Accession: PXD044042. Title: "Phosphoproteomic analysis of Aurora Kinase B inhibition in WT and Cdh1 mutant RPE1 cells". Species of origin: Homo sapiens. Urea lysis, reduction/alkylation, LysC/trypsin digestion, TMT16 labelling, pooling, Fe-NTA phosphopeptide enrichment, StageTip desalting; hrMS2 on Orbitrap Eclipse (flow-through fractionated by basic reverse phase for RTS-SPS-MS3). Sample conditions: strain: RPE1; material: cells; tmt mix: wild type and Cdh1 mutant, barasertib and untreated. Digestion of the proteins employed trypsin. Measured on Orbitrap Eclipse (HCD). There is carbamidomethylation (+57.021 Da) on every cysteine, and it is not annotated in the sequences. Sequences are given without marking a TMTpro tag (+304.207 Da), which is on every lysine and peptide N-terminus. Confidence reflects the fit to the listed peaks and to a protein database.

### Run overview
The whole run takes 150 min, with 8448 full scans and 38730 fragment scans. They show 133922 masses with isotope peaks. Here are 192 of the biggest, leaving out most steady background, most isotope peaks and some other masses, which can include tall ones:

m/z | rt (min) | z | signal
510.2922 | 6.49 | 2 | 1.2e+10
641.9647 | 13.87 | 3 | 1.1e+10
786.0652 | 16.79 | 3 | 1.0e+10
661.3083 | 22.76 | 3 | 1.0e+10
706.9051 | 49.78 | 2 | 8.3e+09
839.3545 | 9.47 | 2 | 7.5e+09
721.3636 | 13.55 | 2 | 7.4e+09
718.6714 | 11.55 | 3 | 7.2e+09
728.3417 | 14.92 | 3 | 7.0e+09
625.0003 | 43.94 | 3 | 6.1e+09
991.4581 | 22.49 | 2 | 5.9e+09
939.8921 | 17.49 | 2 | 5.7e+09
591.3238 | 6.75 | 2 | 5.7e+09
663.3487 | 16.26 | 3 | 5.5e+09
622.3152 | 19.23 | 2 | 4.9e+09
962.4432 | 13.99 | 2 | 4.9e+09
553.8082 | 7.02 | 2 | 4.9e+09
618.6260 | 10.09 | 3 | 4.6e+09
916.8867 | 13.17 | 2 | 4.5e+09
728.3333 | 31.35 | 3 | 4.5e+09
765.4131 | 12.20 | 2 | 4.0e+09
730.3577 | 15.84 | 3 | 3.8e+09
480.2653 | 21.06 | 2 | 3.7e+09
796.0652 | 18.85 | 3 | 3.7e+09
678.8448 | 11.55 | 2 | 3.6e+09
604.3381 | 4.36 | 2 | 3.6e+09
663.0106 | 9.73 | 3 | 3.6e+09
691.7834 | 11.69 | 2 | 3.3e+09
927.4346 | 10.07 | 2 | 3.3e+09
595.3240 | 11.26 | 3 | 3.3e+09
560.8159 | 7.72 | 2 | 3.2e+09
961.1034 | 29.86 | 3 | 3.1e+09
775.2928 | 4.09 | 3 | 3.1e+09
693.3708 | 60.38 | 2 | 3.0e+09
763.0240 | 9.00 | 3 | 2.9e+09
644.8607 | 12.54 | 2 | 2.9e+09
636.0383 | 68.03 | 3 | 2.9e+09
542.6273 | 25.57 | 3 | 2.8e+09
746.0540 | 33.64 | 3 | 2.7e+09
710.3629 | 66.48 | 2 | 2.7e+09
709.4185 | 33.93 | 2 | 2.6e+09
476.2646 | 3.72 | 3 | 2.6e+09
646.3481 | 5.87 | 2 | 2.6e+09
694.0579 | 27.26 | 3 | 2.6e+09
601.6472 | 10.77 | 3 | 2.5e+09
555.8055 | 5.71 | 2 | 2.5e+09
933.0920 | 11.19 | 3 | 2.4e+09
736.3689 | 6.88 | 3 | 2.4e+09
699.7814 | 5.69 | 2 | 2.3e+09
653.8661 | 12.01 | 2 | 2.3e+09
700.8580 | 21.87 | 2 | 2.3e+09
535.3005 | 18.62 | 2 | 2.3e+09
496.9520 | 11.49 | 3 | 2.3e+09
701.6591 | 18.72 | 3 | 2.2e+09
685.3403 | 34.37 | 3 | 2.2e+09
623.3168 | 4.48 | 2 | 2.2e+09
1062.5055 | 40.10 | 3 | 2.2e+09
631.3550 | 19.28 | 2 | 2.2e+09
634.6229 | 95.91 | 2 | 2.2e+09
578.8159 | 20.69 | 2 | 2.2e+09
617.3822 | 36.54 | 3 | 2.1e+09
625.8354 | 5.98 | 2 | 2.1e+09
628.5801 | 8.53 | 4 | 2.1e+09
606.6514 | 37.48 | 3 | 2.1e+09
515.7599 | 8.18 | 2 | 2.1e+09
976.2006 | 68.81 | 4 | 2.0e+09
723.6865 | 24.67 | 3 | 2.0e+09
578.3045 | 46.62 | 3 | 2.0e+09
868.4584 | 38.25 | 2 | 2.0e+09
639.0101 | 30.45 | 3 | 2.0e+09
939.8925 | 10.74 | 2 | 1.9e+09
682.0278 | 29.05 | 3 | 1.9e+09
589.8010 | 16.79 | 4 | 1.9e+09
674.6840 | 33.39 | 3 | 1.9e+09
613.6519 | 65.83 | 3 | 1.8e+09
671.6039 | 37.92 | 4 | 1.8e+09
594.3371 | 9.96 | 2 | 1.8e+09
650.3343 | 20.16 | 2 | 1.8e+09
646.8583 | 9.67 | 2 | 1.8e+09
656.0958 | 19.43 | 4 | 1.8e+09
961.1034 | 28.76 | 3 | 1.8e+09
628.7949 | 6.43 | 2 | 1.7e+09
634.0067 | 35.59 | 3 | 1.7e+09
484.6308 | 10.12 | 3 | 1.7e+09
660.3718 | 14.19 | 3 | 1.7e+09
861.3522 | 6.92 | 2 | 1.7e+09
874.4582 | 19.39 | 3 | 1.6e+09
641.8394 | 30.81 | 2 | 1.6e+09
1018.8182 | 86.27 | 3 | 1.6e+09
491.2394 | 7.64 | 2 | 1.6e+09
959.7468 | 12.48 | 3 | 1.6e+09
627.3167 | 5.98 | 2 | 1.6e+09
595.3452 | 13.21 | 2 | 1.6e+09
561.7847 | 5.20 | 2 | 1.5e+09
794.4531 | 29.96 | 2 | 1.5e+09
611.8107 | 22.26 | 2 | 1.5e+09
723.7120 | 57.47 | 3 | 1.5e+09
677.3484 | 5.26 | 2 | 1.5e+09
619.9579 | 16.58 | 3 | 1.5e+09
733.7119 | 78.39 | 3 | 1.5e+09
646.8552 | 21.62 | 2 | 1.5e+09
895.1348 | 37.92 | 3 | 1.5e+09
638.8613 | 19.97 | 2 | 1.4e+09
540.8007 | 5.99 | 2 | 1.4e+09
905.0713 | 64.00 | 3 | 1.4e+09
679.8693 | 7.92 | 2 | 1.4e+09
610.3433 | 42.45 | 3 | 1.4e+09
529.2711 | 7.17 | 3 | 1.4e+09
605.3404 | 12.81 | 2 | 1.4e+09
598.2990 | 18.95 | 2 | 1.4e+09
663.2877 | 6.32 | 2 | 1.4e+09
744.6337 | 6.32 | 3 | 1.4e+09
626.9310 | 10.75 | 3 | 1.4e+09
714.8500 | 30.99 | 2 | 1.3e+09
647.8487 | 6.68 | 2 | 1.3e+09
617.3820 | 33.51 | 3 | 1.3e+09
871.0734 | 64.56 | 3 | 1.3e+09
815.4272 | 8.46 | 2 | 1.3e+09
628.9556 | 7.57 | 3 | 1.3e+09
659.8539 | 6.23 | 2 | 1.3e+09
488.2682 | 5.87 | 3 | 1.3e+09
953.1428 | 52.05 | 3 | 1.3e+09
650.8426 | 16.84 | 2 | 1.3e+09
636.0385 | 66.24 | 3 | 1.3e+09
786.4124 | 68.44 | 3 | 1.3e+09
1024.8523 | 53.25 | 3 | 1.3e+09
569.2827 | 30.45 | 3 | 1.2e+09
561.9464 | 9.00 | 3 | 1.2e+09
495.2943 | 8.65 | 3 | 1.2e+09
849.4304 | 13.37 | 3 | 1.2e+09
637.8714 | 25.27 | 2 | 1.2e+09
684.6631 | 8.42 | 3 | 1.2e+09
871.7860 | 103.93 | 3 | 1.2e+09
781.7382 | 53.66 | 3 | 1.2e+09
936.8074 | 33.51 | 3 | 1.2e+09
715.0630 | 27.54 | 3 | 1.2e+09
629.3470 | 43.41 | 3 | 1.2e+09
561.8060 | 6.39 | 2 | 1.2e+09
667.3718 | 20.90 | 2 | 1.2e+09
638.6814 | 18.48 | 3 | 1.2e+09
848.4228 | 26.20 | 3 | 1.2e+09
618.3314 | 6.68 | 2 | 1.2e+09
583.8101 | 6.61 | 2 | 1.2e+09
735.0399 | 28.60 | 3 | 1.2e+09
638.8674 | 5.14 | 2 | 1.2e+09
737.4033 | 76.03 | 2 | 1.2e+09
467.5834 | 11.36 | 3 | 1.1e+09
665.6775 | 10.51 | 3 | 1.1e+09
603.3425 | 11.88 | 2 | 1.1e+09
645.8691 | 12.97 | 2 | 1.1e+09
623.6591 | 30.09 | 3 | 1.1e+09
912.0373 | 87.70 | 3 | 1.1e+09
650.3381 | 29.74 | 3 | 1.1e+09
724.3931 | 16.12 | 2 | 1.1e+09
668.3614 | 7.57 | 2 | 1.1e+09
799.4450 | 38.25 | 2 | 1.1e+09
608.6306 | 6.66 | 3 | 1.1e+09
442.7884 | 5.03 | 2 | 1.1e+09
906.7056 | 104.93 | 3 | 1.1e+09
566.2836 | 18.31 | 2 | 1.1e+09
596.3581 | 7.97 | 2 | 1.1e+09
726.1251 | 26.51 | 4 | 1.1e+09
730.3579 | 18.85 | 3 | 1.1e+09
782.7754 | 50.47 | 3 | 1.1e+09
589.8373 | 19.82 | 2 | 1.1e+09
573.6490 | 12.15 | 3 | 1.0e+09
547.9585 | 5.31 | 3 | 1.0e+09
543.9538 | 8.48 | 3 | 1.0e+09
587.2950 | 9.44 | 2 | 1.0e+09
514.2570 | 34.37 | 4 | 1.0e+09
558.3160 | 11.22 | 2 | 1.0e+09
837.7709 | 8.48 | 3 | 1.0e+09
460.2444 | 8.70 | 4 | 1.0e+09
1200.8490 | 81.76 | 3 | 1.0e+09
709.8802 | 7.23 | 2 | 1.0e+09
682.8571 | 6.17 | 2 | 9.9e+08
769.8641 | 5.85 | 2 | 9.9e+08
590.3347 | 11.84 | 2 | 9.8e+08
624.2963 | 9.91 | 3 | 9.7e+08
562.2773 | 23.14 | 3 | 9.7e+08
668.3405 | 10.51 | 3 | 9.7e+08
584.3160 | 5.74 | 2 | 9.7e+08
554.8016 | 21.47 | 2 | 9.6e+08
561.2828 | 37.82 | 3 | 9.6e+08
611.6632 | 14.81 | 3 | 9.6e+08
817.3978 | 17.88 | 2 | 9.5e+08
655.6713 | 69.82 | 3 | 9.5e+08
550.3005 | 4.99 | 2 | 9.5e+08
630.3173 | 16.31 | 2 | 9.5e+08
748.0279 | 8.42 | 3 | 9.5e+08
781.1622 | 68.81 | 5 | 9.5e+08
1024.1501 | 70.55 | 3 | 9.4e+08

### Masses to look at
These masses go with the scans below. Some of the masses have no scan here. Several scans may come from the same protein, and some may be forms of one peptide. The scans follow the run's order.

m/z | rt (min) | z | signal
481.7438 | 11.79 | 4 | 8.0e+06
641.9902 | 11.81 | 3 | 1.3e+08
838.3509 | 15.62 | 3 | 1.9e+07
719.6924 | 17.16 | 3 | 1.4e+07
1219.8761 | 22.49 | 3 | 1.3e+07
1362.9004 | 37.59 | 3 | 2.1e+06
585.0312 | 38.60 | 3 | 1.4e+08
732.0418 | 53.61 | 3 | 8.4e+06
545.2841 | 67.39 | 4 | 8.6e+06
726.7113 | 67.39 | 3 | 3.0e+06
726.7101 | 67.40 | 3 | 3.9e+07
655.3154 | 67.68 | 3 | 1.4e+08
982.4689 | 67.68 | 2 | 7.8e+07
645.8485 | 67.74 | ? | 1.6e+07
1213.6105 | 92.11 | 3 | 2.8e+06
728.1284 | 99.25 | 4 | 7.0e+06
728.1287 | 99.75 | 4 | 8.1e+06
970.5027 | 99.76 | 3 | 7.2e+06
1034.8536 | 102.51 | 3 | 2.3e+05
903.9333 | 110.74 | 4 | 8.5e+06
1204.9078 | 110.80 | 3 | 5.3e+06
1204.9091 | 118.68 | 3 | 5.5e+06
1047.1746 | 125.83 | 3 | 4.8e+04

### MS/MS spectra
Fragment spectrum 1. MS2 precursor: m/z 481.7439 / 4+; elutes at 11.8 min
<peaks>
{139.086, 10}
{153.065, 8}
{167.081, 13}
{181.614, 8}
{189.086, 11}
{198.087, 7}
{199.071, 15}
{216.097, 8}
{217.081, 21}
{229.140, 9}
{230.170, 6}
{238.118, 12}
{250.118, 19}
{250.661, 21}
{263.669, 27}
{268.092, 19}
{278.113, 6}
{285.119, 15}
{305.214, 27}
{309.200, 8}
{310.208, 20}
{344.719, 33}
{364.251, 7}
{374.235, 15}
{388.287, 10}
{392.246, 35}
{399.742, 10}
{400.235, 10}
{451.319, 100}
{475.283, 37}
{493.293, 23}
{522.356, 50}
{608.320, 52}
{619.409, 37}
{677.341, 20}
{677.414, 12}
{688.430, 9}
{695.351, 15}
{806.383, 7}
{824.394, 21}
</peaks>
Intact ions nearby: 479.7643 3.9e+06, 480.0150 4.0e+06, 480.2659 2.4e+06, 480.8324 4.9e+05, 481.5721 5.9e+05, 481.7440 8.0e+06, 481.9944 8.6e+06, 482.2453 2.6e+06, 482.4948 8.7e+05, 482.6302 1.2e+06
Proposed peptide: STDSEVSQS(ph)PAK (highly likely)
From: CCR4-NOT transcription complex subunit 3 (CNOT3, O75175)
Explained peaks: 189.086 int. TD-CO | 198.087 int. SQ-H2O | 199.071 int. TD-H2O | 216.097 int. SQ | 217.081 int. TD | 305.214 intact tag | 310.208 y3++ | 344.719 y4-H3PO4++ | 364.251 a1 | 392.246 b1 | 451.319 y1 | 475.283 b2-H2O | 493.293 b2 | 522.356 y2 | 608.320 b3 | 619.409 y3 | 677.341 b4-H2O | 688.430 y4-H3PO4 | 695.351 b4 | 806.383 b5-H2O | 824.394 b5

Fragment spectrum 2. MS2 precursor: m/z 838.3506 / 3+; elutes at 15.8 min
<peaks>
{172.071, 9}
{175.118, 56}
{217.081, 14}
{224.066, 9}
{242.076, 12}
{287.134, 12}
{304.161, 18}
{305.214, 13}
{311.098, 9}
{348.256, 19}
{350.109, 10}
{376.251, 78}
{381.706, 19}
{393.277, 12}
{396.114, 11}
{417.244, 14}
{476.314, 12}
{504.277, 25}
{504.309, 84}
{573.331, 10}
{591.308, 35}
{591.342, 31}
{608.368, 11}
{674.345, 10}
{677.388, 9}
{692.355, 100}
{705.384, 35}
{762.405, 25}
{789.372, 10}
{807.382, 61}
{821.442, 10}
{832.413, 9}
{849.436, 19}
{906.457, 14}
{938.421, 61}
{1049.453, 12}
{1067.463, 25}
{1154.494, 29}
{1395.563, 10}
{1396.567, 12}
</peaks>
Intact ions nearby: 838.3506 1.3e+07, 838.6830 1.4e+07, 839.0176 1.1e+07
Proposed peptide: AQSNGSGNGS(ph)DSEMDTSSLER (highly likely)
From: Rho GTPase-activating protein 35 (ARHGAP35, Q9NRY4)
Explained peaks: 172.071 int. NG | 175.118 y1 | 217.081 int. SE | 287.134 y2-NH3 | 304.161 y2 | 305.214 intact tag | 348.256 a1 | 376.251 b1 | 417.244 y3 | 476.314 a2 | 504.277 y4 | 504.309 b2 | 573.331 b3-H2O | 591.308 y5 | 591.342 b3 | 674.345 y6-H2O | 677.388 a4 | 692.355 y6 | 705.384 b4 | 762.405 b5 | 789.372 y7-H2O | 807.382 y7 | 821.442 a6 | 832.413 b6-NH3 | 849.436 b6 | 906.457 b7 | 938.421 y8 | 1049.453 y9-H2O | 1067.463 y9 | 1154.494 y10 | 1395.563 y13-H3PO4 | 1396.567 y13-H3PO4 13C

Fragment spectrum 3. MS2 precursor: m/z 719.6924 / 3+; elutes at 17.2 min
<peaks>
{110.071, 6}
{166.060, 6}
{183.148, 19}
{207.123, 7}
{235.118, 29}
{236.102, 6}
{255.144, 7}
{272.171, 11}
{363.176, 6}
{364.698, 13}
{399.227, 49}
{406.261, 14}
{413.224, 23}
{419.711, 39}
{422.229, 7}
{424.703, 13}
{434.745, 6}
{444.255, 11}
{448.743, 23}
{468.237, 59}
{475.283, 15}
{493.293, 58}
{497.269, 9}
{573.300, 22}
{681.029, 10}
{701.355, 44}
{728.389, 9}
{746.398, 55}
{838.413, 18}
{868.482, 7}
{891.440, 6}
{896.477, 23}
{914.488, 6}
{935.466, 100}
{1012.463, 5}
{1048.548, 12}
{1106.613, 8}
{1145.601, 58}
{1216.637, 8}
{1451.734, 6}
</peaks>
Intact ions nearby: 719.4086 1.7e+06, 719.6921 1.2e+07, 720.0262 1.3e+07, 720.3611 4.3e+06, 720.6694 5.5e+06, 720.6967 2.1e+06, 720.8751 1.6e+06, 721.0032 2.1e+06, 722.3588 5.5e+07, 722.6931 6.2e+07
Proposed peptide: TSPSS(ph)PAPLPHQEATPR (more likely than not); or TSPS(ph)SPAPLPHQEATPR (less likely)
From: Anion exchange protein 2 (SLC4A2, P04920)
Explained peaks for the leading candidate: 110.071 imm. H | 207.123 int. PH-CO | 235.118 int. PH | 255.144 y2-NH3 | 272.171 y2 | 363.176 int. PHQ | 406.261 b1 | 419.711 y7++ | 444.255 y4 | 468.237 y8++ | 475.283 b2-H2O | 493.293 b2 | 573.300 y5 | 701.355 y6 | 746.398 b5-H3PO4 | 838.413 y7 | 914.488 b7-H3PO4 | 935.466 y8 | 1012.463 b7 | 1048.548 y9 | 1145.601 y10 | 1216.637 y11

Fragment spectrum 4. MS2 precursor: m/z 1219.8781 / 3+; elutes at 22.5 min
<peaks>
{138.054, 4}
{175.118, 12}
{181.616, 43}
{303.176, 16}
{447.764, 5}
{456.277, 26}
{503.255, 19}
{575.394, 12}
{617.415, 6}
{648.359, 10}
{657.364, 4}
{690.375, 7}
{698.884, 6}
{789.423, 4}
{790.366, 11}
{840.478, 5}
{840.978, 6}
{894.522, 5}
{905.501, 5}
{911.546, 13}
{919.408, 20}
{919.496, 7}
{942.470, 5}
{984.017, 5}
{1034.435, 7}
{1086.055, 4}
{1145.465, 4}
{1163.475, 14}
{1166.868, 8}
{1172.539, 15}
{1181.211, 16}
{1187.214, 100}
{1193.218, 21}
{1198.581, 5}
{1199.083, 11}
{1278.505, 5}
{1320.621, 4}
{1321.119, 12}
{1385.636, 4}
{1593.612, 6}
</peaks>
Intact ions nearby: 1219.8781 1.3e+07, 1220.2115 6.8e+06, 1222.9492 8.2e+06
Proposed peptide: RRPGAS(ph)PTGETPTIEEGEEDEDEASEAEGAR picked at isotope +1 (highly likely)
From: Anion exchange protein 2 (SLC4A2, P04920)
Explained peaks: 175.118 y1 | 303.176 y3 | 456.277 b6-H3PO4++ | 503.255 y5 | 617.415 b2 | 648.359 b10-H3PO4++ | 698.884 b11-H3PO4++ | 790.366 y8 | 911.546 b6-H3PO4 | 919.408 y9 | 1034.435 y10 | 1145.465 y11-H2O | 1163.475 y11 | 1198.581 b20-H3PO4++ | 1199.083 b20-H3PO4++ 13C | 1278.505 y12 | 1320.621 b22-H3PO4++ | 1321.119 b22-H3PO4++ 13C | 1593.612 y15

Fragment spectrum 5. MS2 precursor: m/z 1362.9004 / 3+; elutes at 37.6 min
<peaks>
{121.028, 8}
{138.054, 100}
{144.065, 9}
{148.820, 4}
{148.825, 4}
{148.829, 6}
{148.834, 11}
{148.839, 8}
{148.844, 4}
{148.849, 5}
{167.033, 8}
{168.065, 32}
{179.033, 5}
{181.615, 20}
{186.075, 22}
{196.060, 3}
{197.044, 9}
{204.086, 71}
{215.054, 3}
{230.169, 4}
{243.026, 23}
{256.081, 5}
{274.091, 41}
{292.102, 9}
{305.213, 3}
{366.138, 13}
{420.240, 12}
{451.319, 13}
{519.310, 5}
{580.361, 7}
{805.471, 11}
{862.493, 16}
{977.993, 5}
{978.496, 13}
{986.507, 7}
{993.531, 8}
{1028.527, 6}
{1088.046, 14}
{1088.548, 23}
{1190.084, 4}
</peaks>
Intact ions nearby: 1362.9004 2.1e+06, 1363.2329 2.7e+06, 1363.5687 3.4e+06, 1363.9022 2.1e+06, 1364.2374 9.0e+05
Proposed peptide: no reliable match

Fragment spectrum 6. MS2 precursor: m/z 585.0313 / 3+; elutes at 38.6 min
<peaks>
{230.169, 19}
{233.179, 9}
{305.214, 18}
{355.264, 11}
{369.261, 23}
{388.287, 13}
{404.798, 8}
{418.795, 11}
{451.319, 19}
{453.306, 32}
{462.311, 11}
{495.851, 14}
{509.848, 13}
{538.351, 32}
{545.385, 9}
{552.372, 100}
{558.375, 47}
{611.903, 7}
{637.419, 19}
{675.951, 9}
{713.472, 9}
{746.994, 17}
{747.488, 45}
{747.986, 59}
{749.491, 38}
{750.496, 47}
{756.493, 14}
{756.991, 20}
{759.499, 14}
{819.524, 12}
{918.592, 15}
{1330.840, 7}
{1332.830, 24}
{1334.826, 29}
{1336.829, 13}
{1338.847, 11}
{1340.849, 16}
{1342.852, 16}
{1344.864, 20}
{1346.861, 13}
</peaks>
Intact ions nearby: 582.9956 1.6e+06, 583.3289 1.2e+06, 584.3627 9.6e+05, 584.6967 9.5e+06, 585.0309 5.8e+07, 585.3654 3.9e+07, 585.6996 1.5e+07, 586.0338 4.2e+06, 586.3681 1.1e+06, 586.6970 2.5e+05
Proposed peptide: KVS(ph)IVSK (highly likely)
From: Rho GTPase-activating protein 35 (ARHGAP35, Q9NRY4)
Explained peaks: 305.214 intact tag | 369.261 b1++ | 418.795 b2++ | 451.319 y1 | 453.306 b3-H3PO4++ | 509.848 b4-H3PO4++ | 538.351 y2 | 552.372 p-H3PO4+++ | 637.419 y3 | 750.496 y4 | 819.524 y5-H3PO4 | 918.592 y6-H3PO4

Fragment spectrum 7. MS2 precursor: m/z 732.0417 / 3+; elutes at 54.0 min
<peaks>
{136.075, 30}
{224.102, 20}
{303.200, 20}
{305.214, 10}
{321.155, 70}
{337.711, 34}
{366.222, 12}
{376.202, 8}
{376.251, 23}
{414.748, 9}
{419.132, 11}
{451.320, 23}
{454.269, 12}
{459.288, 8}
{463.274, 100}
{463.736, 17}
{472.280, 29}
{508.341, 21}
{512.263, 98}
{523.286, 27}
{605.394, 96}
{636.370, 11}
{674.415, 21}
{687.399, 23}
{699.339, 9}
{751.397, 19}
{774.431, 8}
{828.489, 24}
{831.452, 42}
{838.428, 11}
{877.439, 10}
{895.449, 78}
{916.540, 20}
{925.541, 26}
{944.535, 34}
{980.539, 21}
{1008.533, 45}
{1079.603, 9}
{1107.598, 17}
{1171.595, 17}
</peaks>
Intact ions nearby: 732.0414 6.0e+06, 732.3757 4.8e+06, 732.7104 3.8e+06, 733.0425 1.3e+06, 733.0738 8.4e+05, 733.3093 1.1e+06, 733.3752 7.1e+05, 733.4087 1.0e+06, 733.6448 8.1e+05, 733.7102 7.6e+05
Proposed peptide: AM(ox)LDSGIYPPGS(ph)PGK (almost certain)
From: SNARE-associated protein Snapin (SNAPIN, O95295)
Explained peaks: 136.075 imm. Y | 303.200 y3++ | 305.214 intact tag | 337.711 y4-H3PO4++ | 366.222 y5-H3PO4++ | 376.251 b1 | 414.748 y6-H3PO4++ | 419.132 int. PPGS(ph) | 451.320 y1 | 459.288 b2-CH4SO | 463.274 y7-H3PO4++ | 463.736 y6++ | 508.341 y2 | 512.263 y7++ | 523.286 b2 | 605.394 y3 | 636.370 b3 | 674.415 y4-H3PO4 | 687.399 b4-CH4SO | 751.397 b4 | 774.431 b5-CH4SO | 828.489 y6-H3PO4 | 831.452 b6-CH4SO | 838.428 b5 | 877.439 b6-H2O | 895.449 b6 | 925.541 y7-H3PO4 | 944.535 b7-CH4SO | 980.539 a7 | 1008.533 b7 | 1107.598 b8-CH4SO | 1171.595 b8

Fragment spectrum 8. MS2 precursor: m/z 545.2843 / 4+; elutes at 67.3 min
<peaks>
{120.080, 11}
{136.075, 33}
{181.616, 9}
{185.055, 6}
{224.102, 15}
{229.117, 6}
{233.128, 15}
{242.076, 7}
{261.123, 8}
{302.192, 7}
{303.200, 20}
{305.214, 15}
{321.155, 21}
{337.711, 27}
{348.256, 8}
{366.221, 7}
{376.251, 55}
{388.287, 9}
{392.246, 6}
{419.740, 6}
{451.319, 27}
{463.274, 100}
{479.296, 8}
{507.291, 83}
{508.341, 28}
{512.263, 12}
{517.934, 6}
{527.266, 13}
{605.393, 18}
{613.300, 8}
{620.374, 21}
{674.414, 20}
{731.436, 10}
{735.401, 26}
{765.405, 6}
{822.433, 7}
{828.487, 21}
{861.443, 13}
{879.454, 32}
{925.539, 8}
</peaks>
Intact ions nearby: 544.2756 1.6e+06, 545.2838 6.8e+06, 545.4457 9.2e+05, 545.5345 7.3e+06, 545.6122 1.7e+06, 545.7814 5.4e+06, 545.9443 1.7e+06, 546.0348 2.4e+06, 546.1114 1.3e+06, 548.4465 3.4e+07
Against scan 7, this peptide measures about 16.00 Da lighter. Recurring here: scan 7's b1, y1, y2, y3, y3++ and y7++. Moved by the same mass: scan 7's b2 to 507.291, b3 to 620.374, b4 to 735.401, b5 to 822.433, b6 to 879.454.
Proposed peptide: AMLDSGIYPPGS(ph)PGK (almost certain)
From: SNARE-associated protein Snapin (SNAPIN, O95295)
Explained peaks: 136.075 imm. Y | 229.117 int. LD | 233.128 int. YP-CO | 261.123 int. YP | 303.200 y3++ | 305.214 intact tag | 337.711 y4-H3PO4++ | 348.256 a1 | 366.221 y5-H3PO4++ | 376.251 b1 | 451.319 y1 | 463.274 y7-H3PO4++ | 479.296 a2 | 507.291 b2 | 508.341 y2 | 512.263 y7++ | 605.393 y3 | 620.374 b3 | 674.414 y4-H3PO4 | 731.436 y5-H3PO4 | 735.401 b4 | 822.433 b5 | 828.487 y6-H3PO4 | 861.443 b6-H2O | 879.454 b6 | 925.539 y7-H3PO4

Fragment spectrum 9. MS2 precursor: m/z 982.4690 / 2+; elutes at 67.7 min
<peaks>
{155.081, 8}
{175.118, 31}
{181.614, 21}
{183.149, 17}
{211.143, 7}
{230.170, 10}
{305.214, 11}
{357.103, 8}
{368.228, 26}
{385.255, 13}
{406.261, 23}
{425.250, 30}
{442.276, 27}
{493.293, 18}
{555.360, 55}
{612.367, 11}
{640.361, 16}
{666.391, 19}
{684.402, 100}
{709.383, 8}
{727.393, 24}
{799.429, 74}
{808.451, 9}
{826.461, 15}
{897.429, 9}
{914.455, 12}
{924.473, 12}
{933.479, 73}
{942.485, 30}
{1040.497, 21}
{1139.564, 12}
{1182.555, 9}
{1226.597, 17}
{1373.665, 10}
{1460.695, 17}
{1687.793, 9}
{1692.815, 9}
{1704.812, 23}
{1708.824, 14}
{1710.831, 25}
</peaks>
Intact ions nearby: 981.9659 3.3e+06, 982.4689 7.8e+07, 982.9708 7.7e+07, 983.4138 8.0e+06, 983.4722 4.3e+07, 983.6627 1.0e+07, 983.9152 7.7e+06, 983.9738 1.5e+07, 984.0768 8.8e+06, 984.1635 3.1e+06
Proposed peptide: TSFSVGS(ph)DDELGPIR (almost certain)
From: Rho GTPase-activating protein 35 (ARHGAP35, Q9NRY4)
Explained peaks: 155.081 int. GP | 175.118 y1 | 183.149 int. PI-CO | 211.143 int. PI | 305.214 intact tag | 368.228 y3-NH3 | 385.255 y3 | 406.261 b1 | 425.250 y4-NH3 | 442.276 y4 | 493.293 b2 | 555.360 y5 | 612.367 a3 | 640.361 b3 | 666.391 y6-H2O | 684.402 y6 | 709.383 b4-H2O | 727.393 b4 | 799.429 y7 | 808.451 b5-H2O | 826.461 b5 | 897.429 y8-NH3 | 914.455 y8 | 933.479 p-H3PO4++ | 1040.497 y10-H3PO4 | 1139.564 y11-H3PO4 | 1182.555 b9-H3PO4 | 1226.597 y12-H3PO4 | 1373.665 y13-H3PO4 | 1460.695 y14-H3PO4

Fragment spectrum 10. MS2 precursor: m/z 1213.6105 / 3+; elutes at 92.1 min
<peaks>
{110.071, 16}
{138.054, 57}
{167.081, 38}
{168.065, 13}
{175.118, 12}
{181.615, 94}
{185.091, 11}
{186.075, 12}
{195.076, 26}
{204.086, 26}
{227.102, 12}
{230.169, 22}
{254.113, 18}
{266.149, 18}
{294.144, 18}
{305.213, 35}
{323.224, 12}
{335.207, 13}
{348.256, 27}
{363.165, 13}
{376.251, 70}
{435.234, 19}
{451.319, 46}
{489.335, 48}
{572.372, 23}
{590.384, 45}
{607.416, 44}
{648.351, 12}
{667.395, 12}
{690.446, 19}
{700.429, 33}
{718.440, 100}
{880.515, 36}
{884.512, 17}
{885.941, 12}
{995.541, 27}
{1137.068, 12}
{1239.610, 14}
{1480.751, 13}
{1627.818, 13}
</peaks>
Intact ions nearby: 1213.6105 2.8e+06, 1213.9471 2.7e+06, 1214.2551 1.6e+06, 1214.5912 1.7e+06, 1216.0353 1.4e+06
Proposed peptide: ALTQPS(ph)PVSTPSSVQFFLQEDDSADRK (highly likely); or ALTQPSPVST(ph)PSSVQFFLQEDDSADRK (less likely)
From: Anion exchange protein 2 (SLC4A2, P04920)
Explained peaks for the leading candidate: 167.081 int. PS-H2O | 185.091 int. PS | 305.213 intact tag | 348.256 a1 | 376.251 b1 | 451.319 y1 | 489.335 b2 | 572.372 b3-H2O | 590.384 b3 | 607.416 y2 | 690.446 a4 | 700.429 b4-H2O | 718.440 b4 | 880.515 y5 | 884.512 b6-H3PO4 | 995.541 y6 | 1137.068 y17++ | 1239.610 y8 | 1480.751 y10 | 1627.818 y11

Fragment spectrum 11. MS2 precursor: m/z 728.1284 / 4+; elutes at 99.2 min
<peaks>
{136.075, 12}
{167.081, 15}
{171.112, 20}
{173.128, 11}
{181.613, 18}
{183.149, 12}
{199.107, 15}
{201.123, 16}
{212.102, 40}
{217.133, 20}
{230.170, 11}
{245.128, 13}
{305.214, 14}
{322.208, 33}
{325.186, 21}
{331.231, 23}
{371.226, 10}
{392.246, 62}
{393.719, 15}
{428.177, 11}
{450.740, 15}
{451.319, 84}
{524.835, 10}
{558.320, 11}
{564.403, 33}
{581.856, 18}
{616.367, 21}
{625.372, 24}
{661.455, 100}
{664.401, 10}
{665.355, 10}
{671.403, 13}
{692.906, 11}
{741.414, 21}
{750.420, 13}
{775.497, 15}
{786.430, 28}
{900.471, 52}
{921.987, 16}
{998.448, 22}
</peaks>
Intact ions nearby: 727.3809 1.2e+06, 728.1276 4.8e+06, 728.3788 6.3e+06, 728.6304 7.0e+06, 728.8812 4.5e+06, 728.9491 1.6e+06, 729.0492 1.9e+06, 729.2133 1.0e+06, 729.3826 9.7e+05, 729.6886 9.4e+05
Proposed peptide: SPS(ph)LDNPTPFPNLGPSENPLK (highly likely)
From: Interferon regulatory factor 3 (IRF3, Q14653)
Explained peaks: 171.112 int. LG | 199.107 int. PT | 212.102 int. NP | 217.133 int. PF-CO | 245.128 int. PF | 305.214 intact tag | 325.186 int. PNL | 331.231 y3++ | 392.246 b1 | 428.177 int. DNPT | 451.319 y1 | 558.320 b3-H3PO4 | 564.403 y2 | 661.455 y3 | 671.403 b4-H3PO4 | 775.497 y4 | 786.430 b5-H3PO4 | 900.471 b6-H3PO4 | 998.448 b6

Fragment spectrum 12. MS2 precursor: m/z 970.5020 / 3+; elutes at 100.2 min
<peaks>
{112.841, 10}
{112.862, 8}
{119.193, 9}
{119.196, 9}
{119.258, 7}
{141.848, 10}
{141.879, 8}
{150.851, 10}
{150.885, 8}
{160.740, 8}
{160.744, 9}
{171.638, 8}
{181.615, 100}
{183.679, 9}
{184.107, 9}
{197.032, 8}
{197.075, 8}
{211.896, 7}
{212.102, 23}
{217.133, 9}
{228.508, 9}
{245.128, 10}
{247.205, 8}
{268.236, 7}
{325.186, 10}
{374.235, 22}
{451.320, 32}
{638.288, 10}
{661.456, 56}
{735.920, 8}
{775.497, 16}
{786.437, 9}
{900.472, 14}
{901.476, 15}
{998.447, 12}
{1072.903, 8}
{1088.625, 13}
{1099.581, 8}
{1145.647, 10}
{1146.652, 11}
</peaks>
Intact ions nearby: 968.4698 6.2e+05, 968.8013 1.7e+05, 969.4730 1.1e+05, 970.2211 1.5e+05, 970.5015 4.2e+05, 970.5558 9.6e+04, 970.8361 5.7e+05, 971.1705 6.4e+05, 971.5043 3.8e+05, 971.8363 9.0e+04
The same neutral mass as scan 11, in a different charge state. A modification may sit on another residue here, which would move the fragments between the two sites. Recurring here: scan 11's b6, y1, y3 and y4.
Proposed peptide: S(ph)PSLDNPTPFPNLGPSENPLK (highly likely)
From: Interferon regulatory factor 3 (IRF3, Q14653)
Explained peaks: 325.186 int. PNL | 451.320 y1 | 638.288 b3-H2O | 661.456 y3 | 775.497 y4 | 786.437 b5-H3PO4 | 900.472 b6-H3PO4 | 901.476 b6-H3PO4 13C | 998.447 b6 | 1088.625 y7 | 1145.647 y8 | 1146.652 y8 13C

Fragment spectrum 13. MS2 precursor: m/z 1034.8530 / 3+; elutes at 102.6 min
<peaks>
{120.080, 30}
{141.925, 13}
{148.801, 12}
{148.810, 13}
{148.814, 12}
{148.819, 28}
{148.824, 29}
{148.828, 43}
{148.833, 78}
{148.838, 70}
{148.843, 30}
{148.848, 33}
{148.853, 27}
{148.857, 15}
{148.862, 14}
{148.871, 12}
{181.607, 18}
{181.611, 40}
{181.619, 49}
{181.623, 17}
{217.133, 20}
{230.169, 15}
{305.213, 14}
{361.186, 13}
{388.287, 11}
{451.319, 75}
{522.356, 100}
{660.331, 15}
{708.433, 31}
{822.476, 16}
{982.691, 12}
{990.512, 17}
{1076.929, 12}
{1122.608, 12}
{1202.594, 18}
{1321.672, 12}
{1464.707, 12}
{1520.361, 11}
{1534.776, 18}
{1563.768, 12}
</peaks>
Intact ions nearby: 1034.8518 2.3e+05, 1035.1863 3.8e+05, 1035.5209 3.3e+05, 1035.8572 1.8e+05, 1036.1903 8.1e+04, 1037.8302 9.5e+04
Proposed peptide: no reliable match

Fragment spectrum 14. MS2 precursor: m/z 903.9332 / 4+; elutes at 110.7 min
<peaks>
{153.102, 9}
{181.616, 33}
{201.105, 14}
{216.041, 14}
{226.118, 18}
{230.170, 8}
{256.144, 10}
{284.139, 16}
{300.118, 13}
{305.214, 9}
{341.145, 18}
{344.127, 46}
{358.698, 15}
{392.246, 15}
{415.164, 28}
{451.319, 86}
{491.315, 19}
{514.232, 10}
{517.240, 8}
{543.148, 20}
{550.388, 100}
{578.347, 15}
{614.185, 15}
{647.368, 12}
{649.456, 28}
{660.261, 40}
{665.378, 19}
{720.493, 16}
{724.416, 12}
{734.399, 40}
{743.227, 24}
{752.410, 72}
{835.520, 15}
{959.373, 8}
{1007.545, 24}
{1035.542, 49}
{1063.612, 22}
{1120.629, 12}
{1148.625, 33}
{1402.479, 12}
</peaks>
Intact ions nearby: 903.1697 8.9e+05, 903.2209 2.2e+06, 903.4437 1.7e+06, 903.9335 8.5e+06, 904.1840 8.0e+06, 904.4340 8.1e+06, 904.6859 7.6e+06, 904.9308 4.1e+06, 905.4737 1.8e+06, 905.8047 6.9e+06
Proposed peptide: SVSSSPWLPQDGFDPS(ph)DYAEPMDAVVK (highly likely); or SVSSSPWLPQDGFDPSDY(ph)AEPMDAVVK (less likely)
From: Rho GTPase-activating protein 35 (ARHGAP35, Q9NRY4)
Explained peaks for the leading candidate: 226.118 int. PQ | 256.144 int. PW-CO | 284.139 int. PW | 305.214 intact tag | 341.145 int. PQD | 344.127 int. PMD | 392.246 b1 | 415.164 int. PMDA | 451.319 y1 | 491.315 b2 | 514.232 int. PMDAV | 543.148 int. PS(ph)DY | 550.388 y2 | 578.347 b3 | 614.185 int. PS(ph)DYA | 647.368 b4-H2O | 649.456 y3 | 660.261 int. PQDGFD | 665.378 b4 | 720.493 y4 | 724.416 a5 | 734.399 b5-H2O | 743.227 int. PS(ph)DYAE | 752.410 b5 | 835.520 y5 | 1007.545 a7 | 1035.542 b7 | 1063.612 y7 | 1120.629 a8 | 1148.625 b8

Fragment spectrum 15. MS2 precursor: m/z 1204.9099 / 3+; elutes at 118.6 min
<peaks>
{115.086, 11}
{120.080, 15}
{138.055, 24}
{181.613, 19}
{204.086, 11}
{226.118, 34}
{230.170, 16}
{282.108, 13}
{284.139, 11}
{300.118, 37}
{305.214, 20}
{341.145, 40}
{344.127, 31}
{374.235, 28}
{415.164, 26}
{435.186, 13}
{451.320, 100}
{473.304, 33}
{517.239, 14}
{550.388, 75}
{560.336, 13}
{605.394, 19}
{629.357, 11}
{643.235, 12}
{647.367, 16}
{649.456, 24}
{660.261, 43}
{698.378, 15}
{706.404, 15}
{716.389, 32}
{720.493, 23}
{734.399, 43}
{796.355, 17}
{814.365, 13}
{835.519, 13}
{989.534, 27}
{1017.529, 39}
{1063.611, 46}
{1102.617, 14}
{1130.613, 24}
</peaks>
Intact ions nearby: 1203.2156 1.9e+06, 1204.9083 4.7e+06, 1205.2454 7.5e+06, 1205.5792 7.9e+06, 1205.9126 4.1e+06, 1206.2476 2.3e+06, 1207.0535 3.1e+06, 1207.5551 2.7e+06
The same neutral mass as scan 14, at another charge, but 8 min later. A modification may sit on another residue here, which would move the fragments between the two sites. Recurring here: scan 14's y1, y2, y3, y4, y5 and y7.
Proposed peptide: S(ph)VSSSPWLPQDGFDPSDYAEPMDAVVK (more likely than not); or SVS(ph)SSPWLPQDGFDPSDYAEPMDAVVK (less likely)
From: Rho GTPase-activating protein 35 (ARHGAP35, Q9NRY4)
Explained peaks for the leading candidate: 120.080 imm. F | 226.118 int. PQ | 282.108 int. DPS-H2O | 284.139 int. PW | 300.118 int. DPS | 305.214 intact tag | 341.145 int. PQD | 344.127 int. PMD | 415.164 int. PMDA | 451.320 y1 | 473.304 b2-H3PO4 | 550.388 y2 | 560.336 b3-H3PO4 | 647.367 b4-H3PO4 | 649.456 y3 | 660.261 int. PQDGFD | 720.493 y4 | 734.399 b5-H3PO4 | 814.365 b5-H2O | 835.519 y5 | 1017.529 b7-H3PO4 | 1063.611 y7 | 1130.613 b8-H3PO4

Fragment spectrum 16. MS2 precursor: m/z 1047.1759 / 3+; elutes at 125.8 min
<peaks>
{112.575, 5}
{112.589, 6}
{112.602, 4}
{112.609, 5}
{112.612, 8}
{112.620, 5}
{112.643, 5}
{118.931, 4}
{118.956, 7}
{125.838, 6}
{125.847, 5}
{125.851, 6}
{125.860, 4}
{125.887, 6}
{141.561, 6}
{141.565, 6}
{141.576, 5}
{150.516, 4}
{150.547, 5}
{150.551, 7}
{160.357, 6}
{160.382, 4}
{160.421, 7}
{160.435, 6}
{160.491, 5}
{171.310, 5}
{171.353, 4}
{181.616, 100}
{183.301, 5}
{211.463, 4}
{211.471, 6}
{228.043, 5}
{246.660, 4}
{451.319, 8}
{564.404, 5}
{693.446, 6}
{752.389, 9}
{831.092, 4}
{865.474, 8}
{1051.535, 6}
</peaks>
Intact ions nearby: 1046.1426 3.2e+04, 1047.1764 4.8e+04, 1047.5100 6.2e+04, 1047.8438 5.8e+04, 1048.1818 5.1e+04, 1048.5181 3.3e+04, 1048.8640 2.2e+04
Proposed peptide: ADFNLADFECEEDPFDNLELK (highly likely)
From: Ubiquitin-associated protein 1 (UBAP1, Q9NZ09)
Explained peaks: 451.319 y1 | 564.404 y2 | 693.446 y3 | 752.389 b4 | 865.474 b5 | 1051.535 b7

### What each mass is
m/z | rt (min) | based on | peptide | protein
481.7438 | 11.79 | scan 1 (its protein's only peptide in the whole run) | STDSEVSQS(ph)PAK | CNOT3 (rests on one peptide)
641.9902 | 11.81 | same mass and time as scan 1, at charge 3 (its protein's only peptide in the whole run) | STDSEVSQS(ph)PAK | CNOT3 (rests on one peptide)
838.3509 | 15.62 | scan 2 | AQSNGSGNGS(ph)DSEMDTSSLER | ARHGAP35
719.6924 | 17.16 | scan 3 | TSPSS(ph)PAPLPHQEATPR (site uncertain) | SLC4A2
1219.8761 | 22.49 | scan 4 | RRPGAS(ph)PTGETPTIEEGEEDEDEASEAEGAR picked at isotope +1 | SLC4A2
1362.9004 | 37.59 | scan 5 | unassigned | -
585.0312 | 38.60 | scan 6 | KVS(ph)IVSK | ARHGAP35
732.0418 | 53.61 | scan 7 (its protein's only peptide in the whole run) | AM(ox)LDSGIYPPGS(ph)PGK | SNAPIN (rests on one peptide)
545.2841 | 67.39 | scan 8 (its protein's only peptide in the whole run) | AMLDSGIYPPGS(ph)PGK | SNAPIN (rests on one peptide)
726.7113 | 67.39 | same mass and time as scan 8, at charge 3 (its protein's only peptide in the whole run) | AMLDSGIYPPGS(ph)PGK | SNAPIN (rests on one peptide)
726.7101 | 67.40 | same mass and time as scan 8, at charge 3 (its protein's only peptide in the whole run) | AMLDSGIYPPGS(ph)PGK | SNAPIN (rests on one peptide)
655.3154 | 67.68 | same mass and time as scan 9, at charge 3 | TSFSVGS(ph)DDELGPIR | ARHGAP35
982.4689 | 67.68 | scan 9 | TSFSVGS(ph)DDELGPIR | ARHGAP35
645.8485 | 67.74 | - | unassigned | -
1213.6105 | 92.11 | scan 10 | ALTQPS(ph)PVSTPSSVQFFLQEDDSADRK (site uncertain) | SLC4A2
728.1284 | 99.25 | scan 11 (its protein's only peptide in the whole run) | SPS(ph)LDNPTPFPNLGPSENPLK | IRF3 (rests on one peptide)
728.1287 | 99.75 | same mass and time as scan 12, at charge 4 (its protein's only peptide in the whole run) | S(ph)PSLDNPTPFPNLGPSENPLK | IRF3 (rests on one peptide)
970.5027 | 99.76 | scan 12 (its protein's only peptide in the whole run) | S(ph)PSLDNPTPFPNLGPSENPLK | IRF3 (rests on one peptide)
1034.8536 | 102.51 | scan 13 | unassigned | -
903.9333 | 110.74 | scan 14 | SVSSSPWLPQDGFDPS(ph)DYAEPMDAVVK (site uncertain) | ARHGAP35
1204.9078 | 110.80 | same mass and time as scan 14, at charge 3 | SVSSSPWLPQDGFDPS(ph)DYAEPMDAVVK (site uncertain) | ARHGAP35
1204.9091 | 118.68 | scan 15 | S(ph)VSSSPWLPQDGFDPSDYAEPMDAVVK (site uncertain) | ARHGAP35
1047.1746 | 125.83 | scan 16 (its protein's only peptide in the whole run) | ADFNLADFECEEDPFDNLELK | UBAP1 (rests on one peptide)

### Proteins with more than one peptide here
- Scans 2, 6, 9, 14 and 15: 4 peptides of Rho GTPase-activating protein 35 (ARHGAP35, Q9NRY4). These scans cover residues 1070-1096, 1125-1145, 1148-1154 and 1173-1187 of its 1499 residues.
- Scans 3, 4 and 10: 3 peptides of Anion exchange protein 2 (SLC4A2, P04920). These scans cover residues 108-165 and 169-185 of its 1241 residues.